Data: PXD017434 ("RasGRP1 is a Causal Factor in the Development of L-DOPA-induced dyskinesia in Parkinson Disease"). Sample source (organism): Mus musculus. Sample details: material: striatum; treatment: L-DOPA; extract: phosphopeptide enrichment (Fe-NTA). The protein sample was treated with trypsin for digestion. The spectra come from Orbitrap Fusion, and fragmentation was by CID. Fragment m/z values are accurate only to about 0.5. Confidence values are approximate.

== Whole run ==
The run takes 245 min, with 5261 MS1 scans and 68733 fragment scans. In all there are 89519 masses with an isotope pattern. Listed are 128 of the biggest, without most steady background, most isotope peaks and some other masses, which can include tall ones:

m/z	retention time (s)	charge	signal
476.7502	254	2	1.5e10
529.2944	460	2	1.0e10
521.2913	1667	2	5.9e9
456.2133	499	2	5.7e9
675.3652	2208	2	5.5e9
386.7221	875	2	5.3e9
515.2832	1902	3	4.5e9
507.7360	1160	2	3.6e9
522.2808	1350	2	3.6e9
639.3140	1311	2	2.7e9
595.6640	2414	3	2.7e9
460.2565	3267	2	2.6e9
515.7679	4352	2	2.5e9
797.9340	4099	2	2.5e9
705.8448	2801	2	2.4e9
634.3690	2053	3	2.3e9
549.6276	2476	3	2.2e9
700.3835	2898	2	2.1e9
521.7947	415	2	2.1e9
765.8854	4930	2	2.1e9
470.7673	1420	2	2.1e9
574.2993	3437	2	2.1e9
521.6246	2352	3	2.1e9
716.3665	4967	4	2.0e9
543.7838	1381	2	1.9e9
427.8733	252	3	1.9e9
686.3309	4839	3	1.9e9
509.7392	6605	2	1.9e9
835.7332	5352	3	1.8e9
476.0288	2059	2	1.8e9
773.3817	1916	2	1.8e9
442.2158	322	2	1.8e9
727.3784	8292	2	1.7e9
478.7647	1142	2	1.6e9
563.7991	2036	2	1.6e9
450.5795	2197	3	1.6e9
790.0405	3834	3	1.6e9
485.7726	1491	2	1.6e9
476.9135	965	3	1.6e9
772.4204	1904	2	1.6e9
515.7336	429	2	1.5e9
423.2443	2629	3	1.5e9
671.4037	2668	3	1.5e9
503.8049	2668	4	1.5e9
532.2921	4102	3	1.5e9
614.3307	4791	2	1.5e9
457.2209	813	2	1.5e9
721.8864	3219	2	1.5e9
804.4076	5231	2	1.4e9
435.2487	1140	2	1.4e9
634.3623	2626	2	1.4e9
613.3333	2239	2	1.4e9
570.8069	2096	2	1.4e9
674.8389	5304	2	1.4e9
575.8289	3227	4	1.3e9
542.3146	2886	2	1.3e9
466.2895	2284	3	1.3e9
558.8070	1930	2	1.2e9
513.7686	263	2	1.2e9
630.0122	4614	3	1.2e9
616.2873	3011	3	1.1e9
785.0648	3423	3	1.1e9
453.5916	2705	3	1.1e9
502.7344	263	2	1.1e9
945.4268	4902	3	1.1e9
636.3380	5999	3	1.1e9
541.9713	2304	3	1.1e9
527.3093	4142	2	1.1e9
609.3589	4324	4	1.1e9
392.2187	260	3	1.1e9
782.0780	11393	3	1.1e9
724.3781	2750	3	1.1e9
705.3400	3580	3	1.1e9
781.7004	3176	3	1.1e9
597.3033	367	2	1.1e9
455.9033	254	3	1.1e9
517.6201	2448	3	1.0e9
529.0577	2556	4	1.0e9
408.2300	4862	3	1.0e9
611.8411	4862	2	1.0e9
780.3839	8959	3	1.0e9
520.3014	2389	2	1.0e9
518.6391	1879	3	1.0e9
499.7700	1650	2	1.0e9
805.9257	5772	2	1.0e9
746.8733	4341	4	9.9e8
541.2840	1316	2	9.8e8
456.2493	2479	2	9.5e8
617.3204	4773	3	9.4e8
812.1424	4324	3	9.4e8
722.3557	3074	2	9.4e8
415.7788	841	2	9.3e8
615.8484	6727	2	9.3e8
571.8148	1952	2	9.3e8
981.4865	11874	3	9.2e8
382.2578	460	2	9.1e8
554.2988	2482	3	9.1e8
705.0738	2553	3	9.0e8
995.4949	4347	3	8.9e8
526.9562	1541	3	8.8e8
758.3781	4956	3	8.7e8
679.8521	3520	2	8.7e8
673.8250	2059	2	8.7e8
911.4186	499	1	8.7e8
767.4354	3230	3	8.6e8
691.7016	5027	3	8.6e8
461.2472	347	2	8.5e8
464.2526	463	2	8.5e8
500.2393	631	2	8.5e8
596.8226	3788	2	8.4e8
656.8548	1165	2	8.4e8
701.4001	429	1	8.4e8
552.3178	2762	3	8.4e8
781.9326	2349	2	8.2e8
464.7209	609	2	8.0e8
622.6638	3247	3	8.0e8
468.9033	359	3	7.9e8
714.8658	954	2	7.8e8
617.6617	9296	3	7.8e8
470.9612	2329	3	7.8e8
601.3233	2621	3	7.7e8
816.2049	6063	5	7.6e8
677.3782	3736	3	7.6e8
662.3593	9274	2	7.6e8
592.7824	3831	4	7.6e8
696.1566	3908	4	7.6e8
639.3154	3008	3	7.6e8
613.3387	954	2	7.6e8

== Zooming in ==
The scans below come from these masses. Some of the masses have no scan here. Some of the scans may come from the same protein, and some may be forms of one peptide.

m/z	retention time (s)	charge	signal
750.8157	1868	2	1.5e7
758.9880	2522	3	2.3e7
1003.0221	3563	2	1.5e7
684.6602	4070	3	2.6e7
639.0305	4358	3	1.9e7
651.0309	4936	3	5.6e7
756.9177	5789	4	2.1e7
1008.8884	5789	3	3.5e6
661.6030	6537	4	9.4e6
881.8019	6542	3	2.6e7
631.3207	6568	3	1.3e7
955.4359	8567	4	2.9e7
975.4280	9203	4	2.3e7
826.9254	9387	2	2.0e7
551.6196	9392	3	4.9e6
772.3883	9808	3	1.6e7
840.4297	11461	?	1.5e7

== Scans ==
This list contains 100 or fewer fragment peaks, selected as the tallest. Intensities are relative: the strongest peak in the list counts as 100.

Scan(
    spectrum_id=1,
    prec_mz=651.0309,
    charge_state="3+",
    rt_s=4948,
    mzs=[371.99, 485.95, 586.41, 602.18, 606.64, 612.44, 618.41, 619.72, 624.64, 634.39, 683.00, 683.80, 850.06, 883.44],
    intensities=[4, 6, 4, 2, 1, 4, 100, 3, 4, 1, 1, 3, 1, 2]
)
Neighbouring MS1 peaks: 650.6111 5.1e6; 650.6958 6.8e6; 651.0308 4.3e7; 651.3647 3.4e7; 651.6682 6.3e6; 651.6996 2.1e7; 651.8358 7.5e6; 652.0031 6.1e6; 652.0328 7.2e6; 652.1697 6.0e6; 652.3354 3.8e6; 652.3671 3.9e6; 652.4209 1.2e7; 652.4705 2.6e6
Best candidate: (tmt)-QS(ph)NIQTLDRPIK(tmt) (55%); else (tmt)-QSNIQT(ph)LDRPIK(tmt) (30%)
The doubt is over which residue is modified.
Protein: BTB/POZ domain-containing protein KCTD16 (Kctd16, Q5DTY9)
Peak identities, taking the likeliest candidate:
| m/z | ion |
|---|---|
| 618.41 | p-H3PO4 3+ |
| 485.95 | y6 2+ |
| 586.41 | y3 |
| 371.99 | y4 2+ |
| 683.80 | b9 2+ |
| 883.44 | b6-H3PO4 |
| 634.39 | b9-H3PO4 2+ |
| 683.00 | b10-H3PO4 2+ |

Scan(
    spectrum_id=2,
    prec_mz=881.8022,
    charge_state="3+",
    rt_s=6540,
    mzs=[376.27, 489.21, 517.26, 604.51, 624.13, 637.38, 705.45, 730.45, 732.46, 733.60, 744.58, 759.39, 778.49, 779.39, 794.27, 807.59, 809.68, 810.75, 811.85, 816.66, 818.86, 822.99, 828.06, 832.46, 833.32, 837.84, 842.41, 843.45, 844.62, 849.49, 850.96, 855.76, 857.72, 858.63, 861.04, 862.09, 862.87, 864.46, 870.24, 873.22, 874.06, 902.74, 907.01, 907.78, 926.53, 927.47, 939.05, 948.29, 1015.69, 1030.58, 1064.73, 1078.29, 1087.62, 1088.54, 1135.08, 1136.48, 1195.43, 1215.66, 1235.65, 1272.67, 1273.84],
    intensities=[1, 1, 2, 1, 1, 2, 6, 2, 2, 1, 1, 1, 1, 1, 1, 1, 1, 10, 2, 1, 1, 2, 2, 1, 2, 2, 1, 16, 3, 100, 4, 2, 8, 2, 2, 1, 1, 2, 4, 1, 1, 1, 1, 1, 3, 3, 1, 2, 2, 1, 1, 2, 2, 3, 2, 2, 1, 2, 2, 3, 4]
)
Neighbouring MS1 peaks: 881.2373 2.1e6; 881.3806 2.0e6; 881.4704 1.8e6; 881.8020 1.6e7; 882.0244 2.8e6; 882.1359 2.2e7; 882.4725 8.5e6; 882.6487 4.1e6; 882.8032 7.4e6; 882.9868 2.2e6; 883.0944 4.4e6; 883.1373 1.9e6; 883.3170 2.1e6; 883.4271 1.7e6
Best candidate: (tmt)-TVSPGSVS(ph)PIHGQGQAVENLK(tmt) (85%); else (tmt)-TVSPGS(ph)VSPIHGQGQAVENLK(tmt) (10%)
The doubt is over which residue is modified.
Protein: Intersectin-2 (Itsn2, Q9Z0R6)
Peak identities, taking the likeliest candidate:
| m/z | ion |
|---|---|
| 849.49 | p-H3PO4 3+ |
| 810.75 | y13 2+ |
| 857.72 | b7 or b16-H3PO4 2+ |
| 705.45 | y11 2+ |
| 1273.84 | b11-H3PO4 |
| 1272.67 | y10 |
| 926.53 | b8-H3PO4 |
| 637.38 | b11-H3PO4 2+ |
| 1136.48 | b10-H3PO4 |
| 517.26 | b3 |
| 1078.29 | b19 2+ |
| 732.46 | y4 |
| 733.60 | y4 M+1 |

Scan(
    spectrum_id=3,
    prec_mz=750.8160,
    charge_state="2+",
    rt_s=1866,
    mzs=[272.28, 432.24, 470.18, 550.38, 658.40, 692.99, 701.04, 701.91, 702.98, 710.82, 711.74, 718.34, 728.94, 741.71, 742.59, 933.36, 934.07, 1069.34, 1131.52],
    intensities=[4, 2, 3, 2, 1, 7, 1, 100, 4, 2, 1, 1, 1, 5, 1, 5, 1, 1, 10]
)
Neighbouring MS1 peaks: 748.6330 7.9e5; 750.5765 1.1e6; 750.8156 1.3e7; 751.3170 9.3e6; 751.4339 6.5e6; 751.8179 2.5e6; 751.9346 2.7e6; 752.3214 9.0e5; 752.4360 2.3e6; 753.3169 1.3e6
Best candidate: (tmt)-TTPEC(cam)DES(ph)PR (90%)
Protein: Protein FRA10AC1 homolog (Fra10ac1, Q8BP78)
Peak identities:
| m/z | ion |
|---|---|
| 701.91 | p-H3PO4 2+ |
| 1131.52 | b8-H3PO4 |
| 933.36 | b6 |
| 741.71 | p-H2O 2+ |
| 272.28 | y2 |
| 470.18 | y4-H3PO4 |
| 432.24 | b2 |

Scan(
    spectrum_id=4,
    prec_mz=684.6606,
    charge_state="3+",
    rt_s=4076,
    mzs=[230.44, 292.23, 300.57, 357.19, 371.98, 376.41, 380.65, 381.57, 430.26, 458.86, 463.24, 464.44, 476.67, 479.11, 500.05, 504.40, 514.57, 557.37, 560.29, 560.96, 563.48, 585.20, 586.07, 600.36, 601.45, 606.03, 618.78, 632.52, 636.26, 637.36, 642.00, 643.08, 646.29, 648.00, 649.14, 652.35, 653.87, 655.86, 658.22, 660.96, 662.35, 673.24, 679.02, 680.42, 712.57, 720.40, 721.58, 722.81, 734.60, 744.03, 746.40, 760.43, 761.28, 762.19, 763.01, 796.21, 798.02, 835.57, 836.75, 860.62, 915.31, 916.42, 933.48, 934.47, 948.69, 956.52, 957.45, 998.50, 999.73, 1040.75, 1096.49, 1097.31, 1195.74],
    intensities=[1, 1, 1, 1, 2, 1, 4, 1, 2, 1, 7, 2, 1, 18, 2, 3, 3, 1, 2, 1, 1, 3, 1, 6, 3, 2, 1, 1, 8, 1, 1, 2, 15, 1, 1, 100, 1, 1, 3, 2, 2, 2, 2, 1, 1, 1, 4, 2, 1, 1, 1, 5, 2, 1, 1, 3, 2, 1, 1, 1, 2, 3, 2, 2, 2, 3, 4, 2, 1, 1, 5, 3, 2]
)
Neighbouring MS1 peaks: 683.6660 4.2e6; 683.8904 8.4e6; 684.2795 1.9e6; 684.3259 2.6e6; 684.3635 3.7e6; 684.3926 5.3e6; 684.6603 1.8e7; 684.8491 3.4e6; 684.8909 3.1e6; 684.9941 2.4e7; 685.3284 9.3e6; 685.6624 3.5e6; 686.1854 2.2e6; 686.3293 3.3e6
Best candidate: (tmt)-SQS(ph)ASYYPVC(cam)HSK(tmt) (45%); else (tmt)-S(ph)QSASYYPVC(cam)HSK(tmt) (40%); else (tmt)-SQSAS(ph)YYPVC(cam)HSK(tmt) (10%)
The doubt is over which residue is modified.
Protein: Protein TANC2 (Tanc2, A2A690)
Peak identities, taking the likeliest candidate:
| m/z | ion |
|---|---|
| 652.35 | p-H3PO4 3+ |
| 479.11 | y6 2+ |
| 646.29 | b9 2+ |
| 463.24 | y2 |
| 600.36 | y3 |
| 1096.49 | b7 |
| 760.43 | y4 |
| 380.65 | y4 2+ |
| 1097.31 | b7 M+1 |
| 956.52 | y6 |
| 916.42 | b6-NH3 |
| 585.20 | b4-H3PO4 |
| 601.45 | y3 M+1 |
| 464.44 | y2 M+1 |
| 933.48 | b6 |
| 998.50 | b7-H3PO4 |
| 500.05 | b7-H3PO4 2+ |
| 761.28 | y4 M+1 |
| 934.47 | b6 M+1 |

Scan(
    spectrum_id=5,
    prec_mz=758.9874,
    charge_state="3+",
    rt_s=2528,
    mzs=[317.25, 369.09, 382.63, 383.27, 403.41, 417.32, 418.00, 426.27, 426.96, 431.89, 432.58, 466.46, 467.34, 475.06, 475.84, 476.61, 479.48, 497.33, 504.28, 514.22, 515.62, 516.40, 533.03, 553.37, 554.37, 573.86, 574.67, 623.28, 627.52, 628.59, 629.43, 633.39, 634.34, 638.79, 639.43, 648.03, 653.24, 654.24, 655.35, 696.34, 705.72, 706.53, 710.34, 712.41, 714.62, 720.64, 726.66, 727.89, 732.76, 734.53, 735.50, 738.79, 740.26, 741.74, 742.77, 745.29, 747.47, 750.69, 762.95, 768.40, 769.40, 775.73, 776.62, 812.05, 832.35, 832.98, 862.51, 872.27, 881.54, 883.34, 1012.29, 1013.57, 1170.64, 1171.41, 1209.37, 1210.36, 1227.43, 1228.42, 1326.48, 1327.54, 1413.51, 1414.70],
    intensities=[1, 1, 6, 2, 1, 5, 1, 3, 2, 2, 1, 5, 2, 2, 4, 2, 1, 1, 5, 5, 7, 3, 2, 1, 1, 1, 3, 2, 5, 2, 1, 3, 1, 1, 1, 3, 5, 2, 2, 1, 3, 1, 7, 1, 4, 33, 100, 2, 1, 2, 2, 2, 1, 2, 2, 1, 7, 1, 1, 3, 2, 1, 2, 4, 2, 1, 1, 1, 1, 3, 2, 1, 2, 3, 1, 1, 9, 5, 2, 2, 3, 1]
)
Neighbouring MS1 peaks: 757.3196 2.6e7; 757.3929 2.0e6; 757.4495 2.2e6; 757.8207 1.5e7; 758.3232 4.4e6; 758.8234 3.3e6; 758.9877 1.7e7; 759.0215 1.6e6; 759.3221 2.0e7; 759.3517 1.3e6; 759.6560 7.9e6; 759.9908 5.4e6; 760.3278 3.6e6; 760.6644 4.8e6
Best candidate: (tmt)-SQS(ph)LHSVGGTEDDSSC(cam)GSR (65%); else (tmt)-S(ph)QSLHSVGGTEDDSSC(cam)GSR (35%)
The doubt is over which residue is modified.
Protein: Neuronal tyrosine-phosphorylated phosphoinositide-3-kinase adapter 2 (Nyap2, Q8BM65)
Peak identities, taking the likeliest candidate:
| m/z | ion |
|---|---|
| 726.66 | p-H3PO4 3+ |
| 1227.43 | y12 |
| 382.63 | b5-H3PO4 2+ |
| 514.22 | b3-H3PO4 |
| 504.28 | b8-H3PO4 2+ |
| 653.24 | y6 |
| 1228.42 | y12 M+1 |
| 417.32 | a2 |
| 475.84 | b7-H3PO4 2+ |
| 812.05 | b13 2+ |
| 426.27 | b6-H3PO4 2+ |
| 883.34 | y8 |
| 1413.51 | y14 |
| 648.03 | b11-H3PO4 2+ |
| 768.40 | y7 |
| 654.24 | y6 M+1 |
| 1012.29 | y9 |
| 1414.70 | y14 M+1 |

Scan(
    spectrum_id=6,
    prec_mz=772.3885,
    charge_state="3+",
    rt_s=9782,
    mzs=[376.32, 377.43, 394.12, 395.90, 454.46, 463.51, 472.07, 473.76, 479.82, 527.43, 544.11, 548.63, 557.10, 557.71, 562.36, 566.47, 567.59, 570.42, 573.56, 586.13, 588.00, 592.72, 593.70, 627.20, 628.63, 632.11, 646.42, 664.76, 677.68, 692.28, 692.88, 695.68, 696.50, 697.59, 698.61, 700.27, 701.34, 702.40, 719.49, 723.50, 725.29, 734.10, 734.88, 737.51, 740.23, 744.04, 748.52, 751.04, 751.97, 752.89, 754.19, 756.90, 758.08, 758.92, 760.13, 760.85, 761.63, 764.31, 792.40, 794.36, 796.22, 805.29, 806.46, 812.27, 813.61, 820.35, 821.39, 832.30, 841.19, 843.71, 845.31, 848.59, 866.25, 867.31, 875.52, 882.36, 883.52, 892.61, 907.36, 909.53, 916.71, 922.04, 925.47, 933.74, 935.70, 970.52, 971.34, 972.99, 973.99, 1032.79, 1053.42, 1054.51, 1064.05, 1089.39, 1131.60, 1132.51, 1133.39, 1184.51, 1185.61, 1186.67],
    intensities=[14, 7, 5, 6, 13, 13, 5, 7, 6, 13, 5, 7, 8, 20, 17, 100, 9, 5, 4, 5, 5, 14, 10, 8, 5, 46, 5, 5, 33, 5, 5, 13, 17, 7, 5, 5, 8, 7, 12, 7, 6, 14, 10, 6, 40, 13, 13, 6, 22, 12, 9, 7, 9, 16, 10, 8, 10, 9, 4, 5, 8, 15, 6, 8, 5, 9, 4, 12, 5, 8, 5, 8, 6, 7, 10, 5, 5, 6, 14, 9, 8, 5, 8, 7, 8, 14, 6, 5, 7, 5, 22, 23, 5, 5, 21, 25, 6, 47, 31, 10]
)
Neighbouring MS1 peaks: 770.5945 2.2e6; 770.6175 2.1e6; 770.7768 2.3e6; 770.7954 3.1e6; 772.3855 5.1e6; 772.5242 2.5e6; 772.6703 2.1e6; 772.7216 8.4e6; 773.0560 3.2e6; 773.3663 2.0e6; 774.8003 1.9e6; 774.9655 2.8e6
Best candidate: (tmt)-SQS(ph)LSLQMPTQQDWK(tmt) (70%); else (tmt)-S(ph)QSLSLQMPTQQDWK(tmt) (25%); else (tmt)-SQSLS(ph)LQMPTQQDWK(tmt) (5%)
The doubt is over which residue is modified.
Protein: AMP deaminase 3 (Ampd3, O08739)
Peak identities, taking the likeliest candidate:
| m/z | ion |
|---|---|
| 566.47 | y7 2+ |
| 1184.51 | b8 |
| 632.11 | y8 2+ |
| 740.23 | p-H3PO4 3+ |
| 677.68 | y3 |
| 1185.61 | b8 M+1 |
| 1053.42 | b7 |
| 1131.60 | y7 |
| 562.36 | y2 |
| 805.29 | y4 |
| 376.32 | y1 |
| 907.36 | b6-H2O |
| 592.72 | b8 2+ or b9-H3PO4 2+ |
| 970.52 | b14 2+ |
| 527.43 | b7 2+ |
| 820.35 | b12 2+ |
| 925.47 | b6 |
| 812.27 | b5 |
| 806.46 | y4 M+1 |
| 725.29 | b4 |

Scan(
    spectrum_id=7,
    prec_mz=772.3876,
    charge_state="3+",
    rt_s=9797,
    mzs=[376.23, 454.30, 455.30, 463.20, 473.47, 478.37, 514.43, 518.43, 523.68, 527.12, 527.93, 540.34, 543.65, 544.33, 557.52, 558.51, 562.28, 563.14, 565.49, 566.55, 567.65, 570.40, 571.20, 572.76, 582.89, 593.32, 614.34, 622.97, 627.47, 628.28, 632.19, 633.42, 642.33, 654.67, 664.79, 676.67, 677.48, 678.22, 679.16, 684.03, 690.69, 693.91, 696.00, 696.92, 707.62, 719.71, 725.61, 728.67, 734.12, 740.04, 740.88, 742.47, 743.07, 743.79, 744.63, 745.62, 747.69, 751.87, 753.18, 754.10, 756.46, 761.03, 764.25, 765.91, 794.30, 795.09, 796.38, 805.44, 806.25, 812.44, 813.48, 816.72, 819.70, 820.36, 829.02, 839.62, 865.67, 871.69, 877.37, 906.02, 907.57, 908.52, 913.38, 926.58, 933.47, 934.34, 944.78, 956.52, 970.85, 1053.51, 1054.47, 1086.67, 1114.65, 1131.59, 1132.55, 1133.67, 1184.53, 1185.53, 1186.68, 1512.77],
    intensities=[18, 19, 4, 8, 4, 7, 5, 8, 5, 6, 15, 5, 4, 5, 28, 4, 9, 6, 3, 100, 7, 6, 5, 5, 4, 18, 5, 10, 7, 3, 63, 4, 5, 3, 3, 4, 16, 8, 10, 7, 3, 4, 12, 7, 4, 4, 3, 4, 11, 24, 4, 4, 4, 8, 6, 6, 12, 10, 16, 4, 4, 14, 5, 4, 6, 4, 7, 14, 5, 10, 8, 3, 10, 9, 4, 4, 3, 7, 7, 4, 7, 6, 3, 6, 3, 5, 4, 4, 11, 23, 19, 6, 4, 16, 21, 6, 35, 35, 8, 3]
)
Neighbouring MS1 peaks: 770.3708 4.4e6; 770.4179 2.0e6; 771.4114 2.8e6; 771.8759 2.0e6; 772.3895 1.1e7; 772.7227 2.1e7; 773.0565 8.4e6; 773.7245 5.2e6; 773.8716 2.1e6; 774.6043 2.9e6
Best candidate: (tmt)-SQS(ph)LSLQMPTQQDWK(tmt) (55%); else (tmt)-S(ph)QSLSLQMPTQQDWK(tmt) (40%); else (tmt)-SQSLS(ph)LQMPTQQDWK(tmt) (5%)
The doubt is over which residue is modified.
Protein: AMP deaminase 3 (Ampd3, O08739)
Peak identities, taking the likeliest candidate:
| m/z | ion |
|---|---|
| 566.55 | y7 2+ |
| 632.19 | y8 2+ |
| 1184.53 | b8 |
| 557.52 | y7-H2O 2+ |
| 740.04 | p-H3PO4 3+ |
| 1053.51 | b7 |
| 1054.47 | b7 M+1 |
| 376.23 | y1 |
| 677.48 | y3 |
| 1131.59 | y7 |
| 805.44 | y4 |
| 696.00 | y9 2+ |
| 970.85 | b14 2+ |
| 812.44 | b5 |
| 819.70 | b12 2+ |
| 622.97 | y8-H2O 2+ |
| 562.28 | y2 |
| 463.20 | b6 2+ |
| 877.37 | b13 2+ |
| 478.37 | b7-H3PO4 2+ |
| 1086.67 | b8-H3PO4 |
| 806.25 | y4 M+1 |
| 933.47 | y5 |

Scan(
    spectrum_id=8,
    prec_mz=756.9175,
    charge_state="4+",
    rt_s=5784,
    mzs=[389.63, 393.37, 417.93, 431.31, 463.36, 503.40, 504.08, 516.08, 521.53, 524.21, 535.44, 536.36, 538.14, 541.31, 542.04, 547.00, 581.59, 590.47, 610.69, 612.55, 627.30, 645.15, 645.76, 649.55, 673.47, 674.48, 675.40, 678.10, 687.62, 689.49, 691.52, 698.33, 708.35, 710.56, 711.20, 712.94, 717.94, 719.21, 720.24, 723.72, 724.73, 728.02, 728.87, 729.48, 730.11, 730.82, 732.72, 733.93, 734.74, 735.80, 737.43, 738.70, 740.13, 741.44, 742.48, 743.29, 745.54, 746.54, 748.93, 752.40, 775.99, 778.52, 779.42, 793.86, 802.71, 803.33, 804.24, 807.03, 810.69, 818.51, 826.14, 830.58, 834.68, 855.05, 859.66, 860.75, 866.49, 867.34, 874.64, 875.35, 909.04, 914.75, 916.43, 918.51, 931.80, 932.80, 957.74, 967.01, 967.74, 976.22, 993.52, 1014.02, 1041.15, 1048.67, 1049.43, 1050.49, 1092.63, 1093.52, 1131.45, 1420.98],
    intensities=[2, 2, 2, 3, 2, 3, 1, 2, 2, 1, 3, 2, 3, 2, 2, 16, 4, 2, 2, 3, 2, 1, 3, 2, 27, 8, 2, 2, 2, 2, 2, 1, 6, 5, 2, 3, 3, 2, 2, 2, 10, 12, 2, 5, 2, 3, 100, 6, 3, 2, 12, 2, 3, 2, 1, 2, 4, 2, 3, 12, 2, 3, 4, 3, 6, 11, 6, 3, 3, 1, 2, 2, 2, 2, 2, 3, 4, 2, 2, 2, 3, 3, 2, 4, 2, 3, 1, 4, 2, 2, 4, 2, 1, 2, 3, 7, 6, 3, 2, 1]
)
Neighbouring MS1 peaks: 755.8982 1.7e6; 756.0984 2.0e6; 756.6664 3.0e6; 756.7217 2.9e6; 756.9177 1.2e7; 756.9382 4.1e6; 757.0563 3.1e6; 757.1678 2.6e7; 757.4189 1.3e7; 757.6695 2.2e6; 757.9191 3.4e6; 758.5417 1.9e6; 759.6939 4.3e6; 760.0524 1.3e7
Best candidate: (tmt)-YQQETNVSQLPGRPK(tmt)S(ph)PLSK(tmt) (99%)
Protein: Protein TANC2 (Tanc2, A2A690)
Peak identities:
| m/z | ion |
|---|---|
| 732.72 | p-H3PO4 4+ |
| 673.47 | y4 |
| 547.00 | b7 2+ |
| 803.33 | y10 2+ |
| 674.48 | y4 M+1 |
| 1092.63 | b7 |
| 993.52 | b6 |
| 1093.52 | b7 M+1 |
| 778.52 | b4 |
| 810.69 | y11-H3PO4 2+ |
| 393.37 | b1 |

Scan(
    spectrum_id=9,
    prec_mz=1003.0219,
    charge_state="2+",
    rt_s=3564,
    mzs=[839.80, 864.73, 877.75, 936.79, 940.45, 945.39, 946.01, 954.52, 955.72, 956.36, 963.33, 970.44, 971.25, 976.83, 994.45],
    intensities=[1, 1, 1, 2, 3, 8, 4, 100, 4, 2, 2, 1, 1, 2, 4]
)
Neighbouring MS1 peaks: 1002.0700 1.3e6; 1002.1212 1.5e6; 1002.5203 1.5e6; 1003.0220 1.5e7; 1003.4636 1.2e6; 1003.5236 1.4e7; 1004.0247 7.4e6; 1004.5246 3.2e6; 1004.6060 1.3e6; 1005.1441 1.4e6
Best candidate: (tmt)-TLTS(ph)GSRESNISSK(tmt) (15%); else (tmt)-TLTSGS(ph)RESNISSK(tmt) (10%); else (tmt)-TLT(ph)SGSRESNISSK(tmt) (10%); else (tmt)-T(ph)LTSGSRESNISSK(tmt) (5%)
The doubt is over which residue is modified.
Protein: BTB/POZ domain-containing protein KCTD16 (Kctd16, Q5DTY9), if the peptide is right
Peak identities, taking the likeliest candidate:
| m/z | ion |
|---|---|
| 954.52 | p-H3PO4 2+ |

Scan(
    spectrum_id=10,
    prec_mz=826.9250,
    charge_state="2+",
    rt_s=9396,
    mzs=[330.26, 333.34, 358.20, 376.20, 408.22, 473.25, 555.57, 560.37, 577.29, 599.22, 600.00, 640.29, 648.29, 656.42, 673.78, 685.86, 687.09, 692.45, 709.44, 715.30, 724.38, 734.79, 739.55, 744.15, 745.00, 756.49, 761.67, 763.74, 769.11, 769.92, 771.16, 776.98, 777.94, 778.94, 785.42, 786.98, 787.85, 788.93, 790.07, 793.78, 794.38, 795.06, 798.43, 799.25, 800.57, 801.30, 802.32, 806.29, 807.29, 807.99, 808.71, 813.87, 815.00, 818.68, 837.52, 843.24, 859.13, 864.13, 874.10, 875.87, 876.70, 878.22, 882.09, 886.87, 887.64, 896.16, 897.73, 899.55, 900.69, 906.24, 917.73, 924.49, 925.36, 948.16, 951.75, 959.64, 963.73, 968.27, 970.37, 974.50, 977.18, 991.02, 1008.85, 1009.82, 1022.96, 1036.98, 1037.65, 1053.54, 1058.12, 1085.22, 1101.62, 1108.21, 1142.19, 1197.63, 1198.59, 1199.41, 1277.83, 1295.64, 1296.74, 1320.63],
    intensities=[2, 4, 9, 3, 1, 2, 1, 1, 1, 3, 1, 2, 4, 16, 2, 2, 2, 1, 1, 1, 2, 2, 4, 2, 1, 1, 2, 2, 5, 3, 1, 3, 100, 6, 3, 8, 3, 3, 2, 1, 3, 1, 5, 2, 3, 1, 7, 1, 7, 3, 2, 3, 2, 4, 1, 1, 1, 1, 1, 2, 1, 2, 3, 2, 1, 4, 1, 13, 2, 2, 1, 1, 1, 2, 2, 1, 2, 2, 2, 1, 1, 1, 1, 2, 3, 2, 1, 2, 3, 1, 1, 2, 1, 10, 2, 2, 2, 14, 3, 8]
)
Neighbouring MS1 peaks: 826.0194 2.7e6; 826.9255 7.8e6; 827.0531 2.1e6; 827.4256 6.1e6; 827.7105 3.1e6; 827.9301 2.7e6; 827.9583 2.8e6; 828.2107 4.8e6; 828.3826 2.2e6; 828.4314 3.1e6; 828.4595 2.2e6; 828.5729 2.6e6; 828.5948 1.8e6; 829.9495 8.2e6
Best candidate: (tmt)-QPPMFS(ph)PLISAR (99%)
Protein: Intersectin-2 (Itsn2, Q9Z0R6)
Peak identities:
| m/z | ion |
|---|---|
| 777.94 | p-H3PO4 2+ |
| 656.42 | y6 |
| 1295.64 | y11 |
| 899.55 | b6-H3PO4 |
| 1197.63 | y11-H3PO4 |
| 358.20 | b1 |
| 1320.63 | b9 |
| 333.34 | y3 |
| 648.29 | y11 2+ |
| 1296.74 | y11 M+1 |
| 330.26 | a1 |
| 900.69 | b6-H3PO4 M+1 |

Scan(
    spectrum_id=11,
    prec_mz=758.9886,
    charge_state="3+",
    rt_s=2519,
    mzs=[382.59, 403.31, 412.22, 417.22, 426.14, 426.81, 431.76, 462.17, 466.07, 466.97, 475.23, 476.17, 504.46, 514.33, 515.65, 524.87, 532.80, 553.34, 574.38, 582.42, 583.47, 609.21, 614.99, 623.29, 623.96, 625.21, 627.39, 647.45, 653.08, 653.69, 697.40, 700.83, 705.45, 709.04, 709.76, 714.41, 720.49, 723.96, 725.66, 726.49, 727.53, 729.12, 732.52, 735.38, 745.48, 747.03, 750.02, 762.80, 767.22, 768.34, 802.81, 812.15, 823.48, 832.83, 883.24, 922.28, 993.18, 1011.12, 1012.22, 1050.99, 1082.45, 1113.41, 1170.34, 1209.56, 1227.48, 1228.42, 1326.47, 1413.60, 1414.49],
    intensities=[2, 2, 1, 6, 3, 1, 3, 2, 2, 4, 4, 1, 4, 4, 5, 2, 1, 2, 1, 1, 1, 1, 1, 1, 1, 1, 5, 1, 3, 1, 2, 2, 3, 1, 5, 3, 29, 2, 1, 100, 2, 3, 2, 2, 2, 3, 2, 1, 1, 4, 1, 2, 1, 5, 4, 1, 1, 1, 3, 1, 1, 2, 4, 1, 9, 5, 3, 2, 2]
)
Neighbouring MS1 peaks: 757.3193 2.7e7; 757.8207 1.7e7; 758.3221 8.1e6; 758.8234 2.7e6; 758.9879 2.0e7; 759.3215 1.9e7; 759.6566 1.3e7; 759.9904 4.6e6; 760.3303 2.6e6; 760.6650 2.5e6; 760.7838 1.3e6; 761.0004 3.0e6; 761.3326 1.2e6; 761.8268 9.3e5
Best candidate: (tmt)-S(ph)QSLHSVGGTEDDSSC(cam)GSR (55%); else (tmt)-SQS(ph)LHSVGGTEDDSSC(cam)GSR (40%)
The doubt is over which residue is modified.
Protein: Neuronal tyrosine-phosphorylated phosphoinositide-3-kinase adapter 2 (Nyap2, Q8BM65)
Peak identities, taking the likeliest candidate:
| m/z | ion |
|---|---|
| 726.49 | p-H3PO4 3+ |
| 1227.48 | y12 |
| 627.39 | b4-H3PO4 |
| 1228.42 | y12 M+1 |
| 514.33 | b3-H3PO4 |
| 883.24 | y8 |
| 768.34 | y7 |
| 475.23 | b6 2+ |
| 1170.34 | y11 |
| 504.46 | b8-H3PO4 2+ |
| 426.14 | b6-H3PO4 2+ |
| 705.45 | b12-H3PO4 2+ |
| 653.08 | y6 |
| 1326.47 | y13 |
| 1012.22 | y9 |
| 431.76 | b5 2+ |

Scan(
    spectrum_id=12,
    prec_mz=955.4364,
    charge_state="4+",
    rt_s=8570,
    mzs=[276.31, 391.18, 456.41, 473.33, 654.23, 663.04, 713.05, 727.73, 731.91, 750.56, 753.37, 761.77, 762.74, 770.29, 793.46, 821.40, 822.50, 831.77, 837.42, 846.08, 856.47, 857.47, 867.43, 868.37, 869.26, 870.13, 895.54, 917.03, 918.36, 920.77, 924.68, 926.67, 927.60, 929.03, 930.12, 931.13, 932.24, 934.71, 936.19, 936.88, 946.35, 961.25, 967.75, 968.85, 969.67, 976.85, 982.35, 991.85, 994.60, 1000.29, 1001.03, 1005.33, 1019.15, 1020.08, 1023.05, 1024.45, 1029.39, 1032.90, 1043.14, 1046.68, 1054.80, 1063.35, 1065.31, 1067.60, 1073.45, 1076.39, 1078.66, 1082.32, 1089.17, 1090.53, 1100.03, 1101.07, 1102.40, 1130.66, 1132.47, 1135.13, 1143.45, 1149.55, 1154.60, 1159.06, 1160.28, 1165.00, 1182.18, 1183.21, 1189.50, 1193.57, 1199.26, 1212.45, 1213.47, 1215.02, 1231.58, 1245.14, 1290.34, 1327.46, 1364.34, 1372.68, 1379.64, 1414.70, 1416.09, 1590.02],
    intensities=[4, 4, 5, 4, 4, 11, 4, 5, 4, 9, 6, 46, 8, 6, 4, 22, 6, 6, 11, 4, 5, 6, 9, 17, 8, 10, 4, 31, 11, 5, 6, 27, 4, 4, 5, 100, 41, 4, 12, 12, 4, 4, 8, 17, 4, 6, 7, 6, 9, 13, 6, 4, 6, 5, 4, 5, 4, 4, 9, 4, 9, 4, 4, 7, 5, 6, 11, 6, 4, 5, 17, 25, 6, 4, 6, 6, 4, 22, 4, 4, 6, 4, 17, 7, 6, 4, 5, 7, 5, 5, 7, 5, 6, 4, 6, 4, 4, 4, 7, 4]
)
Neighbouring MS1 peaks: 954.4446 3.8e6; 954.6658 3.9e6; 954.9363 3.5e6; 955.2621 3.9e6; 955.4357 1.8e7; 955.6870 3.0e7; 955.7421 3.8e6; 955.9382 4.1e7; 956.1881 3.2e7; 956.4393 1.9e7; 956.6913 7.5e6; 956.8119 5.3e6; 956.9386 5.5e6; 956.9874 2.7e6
Best candidate: (tmt)-LLAPEDVK(tmt)QS(ph)PDEFC(cam)HSDFEDASQGSDTR (98%)
Protein: BTB/POZ domain-containing protein KCTD16 (Kctd16, Q5DTY9)
Peak identities:
| m/z | ion |
|---|---|
| 931.13 | p-H3PO4 4+ |
| 761.77 | b10-H3PO4 2+ |
| 1149.55 | b27-H3PO4 3+ |
| 821.40 | y8 |
| 1182.18 | b27 3+ |
| 868.37 | b6 |
| 1000.29 | b21 3+ |
| 936.19 | y9 |
| 663.04 | b8 2+ or y6 |
| 837.42 | b18-H3PO4 3+ |
| 918.36 | y9-H2O |
| 870.13 | b18 3+ |
| 867.43 | b12-H3PO4 2+ |
| 750.56 | y7 |
| 994.60 | y17 2+ |
| 1054.80 | b14 2+ |
| 1043.14 | y18-H2O 2+ |
| 967.75 | b7 or b21-H3PO4 3+ |
| 869.26 | b6 M+1 |
| 1212.45 | y11 |
| 753.37 | b5 |
| 822.50 | y8 M+1 |
| 1213.47 | y11 M+1 |
| 456.41 | b2 |
| 856.47 | y15 2+ |
| 1327.46 | y12 |
| 1065.31 | y10 |
| 391.18 | y3 |

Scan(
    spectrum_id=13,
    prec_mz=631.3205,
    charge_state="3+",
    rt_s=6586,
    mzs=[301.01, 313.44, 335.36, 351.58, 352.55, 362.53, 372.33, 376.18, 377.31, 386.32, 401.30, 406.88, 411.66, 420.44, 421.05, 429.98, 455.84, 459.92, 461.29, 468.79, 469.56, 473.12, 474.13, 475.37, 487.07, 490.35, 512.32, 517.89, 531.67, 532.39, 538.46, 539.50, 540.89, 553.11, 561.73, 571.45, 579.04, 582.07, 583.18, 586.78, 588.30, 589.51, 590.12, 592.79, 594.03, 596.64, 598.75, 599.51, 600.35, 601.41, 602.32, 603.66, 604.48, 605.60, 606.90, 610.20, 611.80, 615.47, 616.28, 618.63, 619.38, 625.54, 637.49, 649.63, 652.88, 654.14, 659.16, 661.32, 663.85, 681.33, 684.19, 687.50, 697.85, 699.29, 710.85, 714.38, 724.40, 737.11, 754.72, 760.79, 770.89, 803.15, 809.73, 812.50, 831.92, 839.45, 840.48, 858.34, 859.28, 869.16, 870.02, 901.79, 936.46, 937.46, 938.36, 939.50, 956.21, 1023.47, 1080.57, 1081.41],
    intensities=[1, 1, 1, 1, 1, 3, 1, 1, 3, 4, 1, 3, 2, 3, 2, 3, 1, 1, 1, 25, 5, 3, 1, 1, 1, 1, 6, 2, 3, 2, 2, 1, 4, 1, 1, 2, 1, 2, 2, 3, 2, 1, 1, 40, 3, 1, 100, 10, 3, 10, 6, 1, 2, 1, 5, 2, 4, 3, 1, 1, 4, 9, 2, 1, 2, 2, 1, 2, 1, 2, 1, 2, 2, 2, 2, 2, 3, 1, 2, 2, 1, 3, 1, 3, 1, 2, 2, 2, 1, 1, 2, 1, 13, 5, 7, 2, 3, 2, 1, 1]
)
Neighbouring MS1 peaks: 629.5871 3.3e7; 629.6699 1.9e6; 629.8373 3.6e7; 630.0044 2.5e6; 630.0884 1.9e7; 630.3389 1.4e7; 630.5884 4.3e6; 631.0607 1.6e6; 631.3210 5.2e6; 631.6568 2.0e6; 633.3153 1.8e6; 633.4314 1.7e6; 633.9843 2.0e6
Best candidate: (tmt)-S(ph)SSQLGSPDVSHLIR (55%); else (tmt)-SS(ph)SQLGSPDVSHLIR (35%); else (tmt)-SSS(ph)QLGSPDVSHLIR (10%)
The doubt is over which residue is modified.
Protein: Protein TANC2 (Tanc2, A2A690)
Peak identities, taking the likeliest candidate:
| m/z | ion |
|---|---|
| 598.75 | p-H3PO4 3+ |
| 468.79 | y8 2+ |
| 936.46 | y8 |
| 601.41 | b4-H3PO4 |
| 512.32 | y9 2+ |
| 937.46 | y8 M+1 |
| 540.89 | y10 2+ |
| 429.98 | b7-H3PO4 2+ |
| 812.50 | b5 |
| 724.40 | y6 |
| 420.44 | y7 2+ |
| 803.15 | b13 2+ |
| 538.46 | y4 |

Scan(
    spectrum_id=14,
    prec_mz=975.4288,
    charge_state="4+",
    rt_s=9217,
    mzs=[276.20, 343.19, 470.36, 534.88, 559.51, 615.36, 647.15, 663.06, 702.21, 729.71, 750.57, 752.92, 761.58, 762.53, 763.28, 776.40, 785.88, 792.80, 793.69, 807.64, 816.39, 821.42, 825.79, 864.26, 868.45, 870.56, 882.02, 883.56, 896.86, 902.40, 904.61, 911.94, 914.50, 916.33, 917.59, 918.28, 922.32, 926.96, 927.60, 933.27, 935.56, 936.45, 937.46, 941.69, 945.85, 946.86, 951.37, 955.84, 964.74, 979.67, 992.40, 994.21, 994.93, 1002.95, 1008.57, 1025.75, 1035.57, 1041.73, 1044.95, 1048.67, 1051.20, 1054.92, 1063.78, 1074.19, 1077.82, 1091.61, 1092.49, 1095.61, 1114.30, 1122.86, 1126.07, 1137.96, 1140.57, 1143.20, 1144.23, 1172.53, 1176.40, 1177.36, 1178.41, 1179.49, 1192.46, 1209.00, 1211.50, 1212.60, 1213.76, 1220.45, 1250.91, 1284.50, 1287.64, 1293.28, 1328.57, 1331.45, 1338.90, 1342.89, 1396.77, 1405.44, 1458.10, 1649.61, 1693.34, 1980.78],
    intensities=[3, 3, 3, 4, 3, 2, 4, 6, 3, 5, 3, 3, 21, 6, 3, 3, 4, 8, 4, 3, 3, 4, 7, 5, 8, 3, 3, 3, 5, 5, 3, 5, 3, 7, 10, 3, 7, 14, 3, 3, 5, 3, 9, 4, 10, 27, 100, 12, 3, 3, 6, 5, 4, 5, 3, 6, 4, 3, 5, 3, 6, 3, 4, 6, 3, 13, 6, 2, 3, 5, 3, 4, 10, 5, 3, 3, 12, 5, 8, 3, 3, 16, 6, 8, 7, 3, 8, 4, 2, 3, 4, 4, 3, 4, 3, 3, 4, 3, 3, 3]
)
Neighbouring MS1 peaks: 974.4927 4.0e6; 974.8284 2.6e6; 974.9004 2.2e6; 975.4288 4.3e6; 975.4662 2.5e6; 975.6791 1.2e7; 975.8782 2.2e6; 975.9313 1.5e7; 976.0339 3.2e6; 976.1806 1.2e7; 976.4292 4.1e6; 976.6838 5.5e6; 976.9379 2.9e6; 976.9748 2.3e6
Compared with scan 12, this peptide measures about 79.97 Da heavier. Shared peaks include scan 12's b6, y8 and y11.
Best candidate: (tmt)-LLAPEDVK(tmt)QS(ph)PDEFC(cam)HS(ph)DFEDASQGSDTR (98%)
Protein: BTB/POZ domain-containing protein KCTD16 (Kctd16, Q5DTY9)
Peak identities:
| m/z | ion |
|---|---|
| 951.37 | p-H3PO4 4+ |
| 761.58 | b10-H3PO4 2+ |
| 1091.61 | y19-H3PO4 2+ or y18 2+ |
| 955.84 | b20-H3PO4 3+ |
| 1140.57 | y19 2+ |
| 945.85 | b19 3+ or y22-H3PO4 3+ |
| 868.45 | b6 |
| 1212.60 | y11 |
| 1213.76 | y11 M+1 |
| 821.42 | y8 |
| 276.20 | y2 |
| 343.19 | b1 |

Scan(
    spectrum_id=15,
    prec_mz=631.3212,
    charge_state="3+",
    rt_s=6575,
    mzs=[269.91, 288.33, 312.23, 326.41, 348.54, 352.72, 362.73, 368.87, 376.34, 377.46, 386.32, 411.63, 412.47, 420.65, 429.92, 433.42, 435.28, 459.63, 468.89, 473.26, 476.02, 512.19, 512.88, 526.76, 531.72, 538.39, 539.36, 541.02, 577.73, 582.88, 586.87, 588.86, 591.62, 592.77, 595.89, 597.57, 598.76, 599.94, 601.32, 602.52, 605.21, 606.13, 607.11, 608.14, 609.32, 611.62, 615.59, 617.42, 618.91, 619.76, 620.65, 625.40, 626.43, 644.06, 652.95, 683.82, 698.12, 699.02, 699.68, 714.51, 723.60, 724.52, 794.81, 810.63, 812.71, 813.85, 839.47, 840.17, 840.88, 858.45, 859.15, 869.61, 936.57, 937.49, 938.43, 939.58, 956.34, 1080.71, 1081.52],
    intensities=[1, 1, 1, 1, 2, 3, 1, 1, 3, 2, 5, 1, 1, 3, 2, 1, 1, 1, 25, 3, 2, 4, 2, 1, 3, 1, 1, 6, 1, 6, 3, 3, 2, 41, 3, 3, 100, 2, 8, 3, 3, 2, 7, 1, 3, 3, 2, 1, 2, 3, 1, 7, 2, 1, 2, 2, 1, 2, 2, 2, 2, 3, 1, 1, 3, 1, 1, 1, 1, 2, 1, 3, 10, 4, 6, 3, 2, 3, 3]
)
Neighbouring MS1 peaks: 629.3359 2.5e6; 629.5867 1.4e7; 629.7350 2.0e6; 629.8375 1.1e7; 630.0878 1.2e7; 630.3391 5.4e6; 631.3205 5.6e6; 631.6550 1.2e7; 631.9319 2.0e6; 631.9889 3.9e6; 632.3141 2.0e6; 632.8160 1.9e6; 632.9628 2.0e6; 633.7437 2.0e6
Best candidate: (tmt)-S(ph)SSQLGSPDVSHLIR (35%); else (tmt)-SS(ph)SQLGSPDVSHLIR (35%); else (tmt)-SSS(ph)QLGSPDVSHLIR (25%)
The doubt is over which residue is modified.
Protein: Protein TANC2 (Tanc2, A2A690)
Peak identities, taking the likeliest candidate:
| m/z | ion |
|---|---|
| 598.76 | p-H3PO4 3+ |
| 468.89 | y8 2+ |
| 936.57 | y8 |
| 601.32 | b4-H3PO4 |
| 938.43 | b7-H2O |
| 541.02 | y10 2+ |
| 937.49 | y8 M+1 |
| 939.58 | b7-H2O M+1 |
| 597.57 | y11 2+ |
| 602.52 | b4-H3PO4 M+1 |
| 1080.71 | y10 |
| 869.61 | b6 |
| 724.52 | y6 |
| 473.26 | b3-H3PO4 |
| 858.45 | b7-H3PO4 |
| 429.92 | b7-H3PO4 2+ |
| 714.51 | b5-H3PO4 |

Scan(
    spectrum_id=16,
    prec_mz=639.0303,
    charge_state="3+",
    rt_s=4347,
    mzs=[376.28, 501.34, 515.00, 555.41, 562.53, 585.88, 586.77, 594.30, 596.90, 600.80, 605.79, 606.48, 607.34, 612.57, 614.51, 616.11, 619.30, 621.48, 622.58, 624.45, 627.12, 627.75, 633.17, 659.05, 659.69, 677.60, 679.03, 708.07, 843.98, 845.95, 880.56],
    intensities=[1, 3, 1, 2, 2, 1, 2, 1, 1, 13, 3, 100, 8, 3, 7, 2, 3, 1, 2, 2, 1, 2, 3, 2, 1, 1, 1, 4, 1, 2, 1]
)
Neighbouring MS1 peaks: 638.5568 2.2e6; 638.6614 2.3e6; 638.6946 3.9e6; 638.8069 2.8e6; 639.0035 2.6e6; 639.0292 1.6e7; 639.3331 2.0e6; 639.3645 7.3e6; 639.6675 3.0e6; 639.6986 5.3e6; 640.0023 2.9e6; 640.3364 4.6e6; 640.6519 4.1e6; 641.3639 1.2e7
Best candidate: unassigned

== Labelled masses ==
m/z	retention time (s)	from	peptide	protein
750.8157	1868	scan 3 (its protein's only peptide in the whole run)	(tmt)-TTPEC(cam)DES(ph)PR	Fra10ac1 (rests on one peptide)
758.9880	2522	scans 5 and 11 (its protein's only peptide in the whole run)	(tmt)-SQS(ph)LHSVGGTEDDSSC(cam)GSR (site uncertain)	Nyap2 (rests on one peptide)
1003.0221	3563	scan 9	(tmt)-TLTS(ph)GSRESNISSK(tmt) (only a guess)	Kctd16, if the peptide is right
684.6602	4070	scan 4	(tmt)-SQS(ph)ASYYPVC(cam)HSK(tmt) (site uncertain)	Tanc2
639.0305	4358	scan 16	unknown	-
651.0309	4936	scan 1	(tmt)-QS(ph)NIQTLDRPIK(tmt) (site uncertain)	Kctd16
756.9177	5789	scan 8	(tmt)-YQQETNVSQLPGRPK(tmt)S(ph)PLSK(tmt)	Tanc2
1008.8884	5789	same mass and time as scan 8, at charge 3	(tmt)-YQQETNVSQLPGRPK(tmt)S(ph)PLSK(tmt)	Tanc2
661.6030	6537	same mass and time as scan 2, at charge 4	(tmt)-TVSPGSVS(ph)PIHGQGQAVENLK(tmt) (site uncertain)	Itsn2
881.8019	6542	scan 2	(tmt)-TVSPGSVS(ph)PIHGQGQAVENLK(tmt) (site uncertain)	Itsn2
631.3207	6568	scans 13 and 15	(tmt)-S(ph)SSQLGSPDVSHLIR (site uncertain)	Tanc2
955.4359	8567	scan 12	(tmt)-LLAPEDVK(tmt)QS(ph)PDEFC(cam)HSDFEDASQGSDTR	Kctd16
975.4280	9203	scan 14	(tmt)-LLAPEDVK(tmt)QS(ph)PDEFC(cam)HS(ph)DFEDASQGSDTR	Kctd16
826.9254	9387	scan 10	(tmt)-QPPMFS(ph)PLISAR	Itsn2
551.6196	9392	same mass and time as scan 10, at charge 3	(tmt)-QPPMFS(ph)PLISAR	Itsn2
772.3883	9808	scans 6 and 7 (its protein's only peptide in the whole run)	(tmt)-SQS(ph)LSLQMPTQQDWK(tmt) (site uncertain)	Ampd3 (rests on one peptide)
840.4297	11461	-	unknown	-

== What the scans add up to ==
- Scans 1, 12 and 14: 2 peptides of BTB/POZ domain-containing protein KCTD16 (Kctd16, Q5DTY9). These scans cover residues 121-149 and 335-346 of its 427 residues. Scan 9 may belong here too.
- Scans 2 and 10: 2 peptides of Intersectin-2 (Itsn2, Q9Z0R6). These scans cover residues 105-116 and 836-856 of its 1659 residues.
- Scans 4, 8, 13 and 15: 3 peptides of Protein TANC2 (Tanc2, A2A690). These scans cover residues 1568-1587, 1724-1736 and 1742-1756 of its 1994 residues.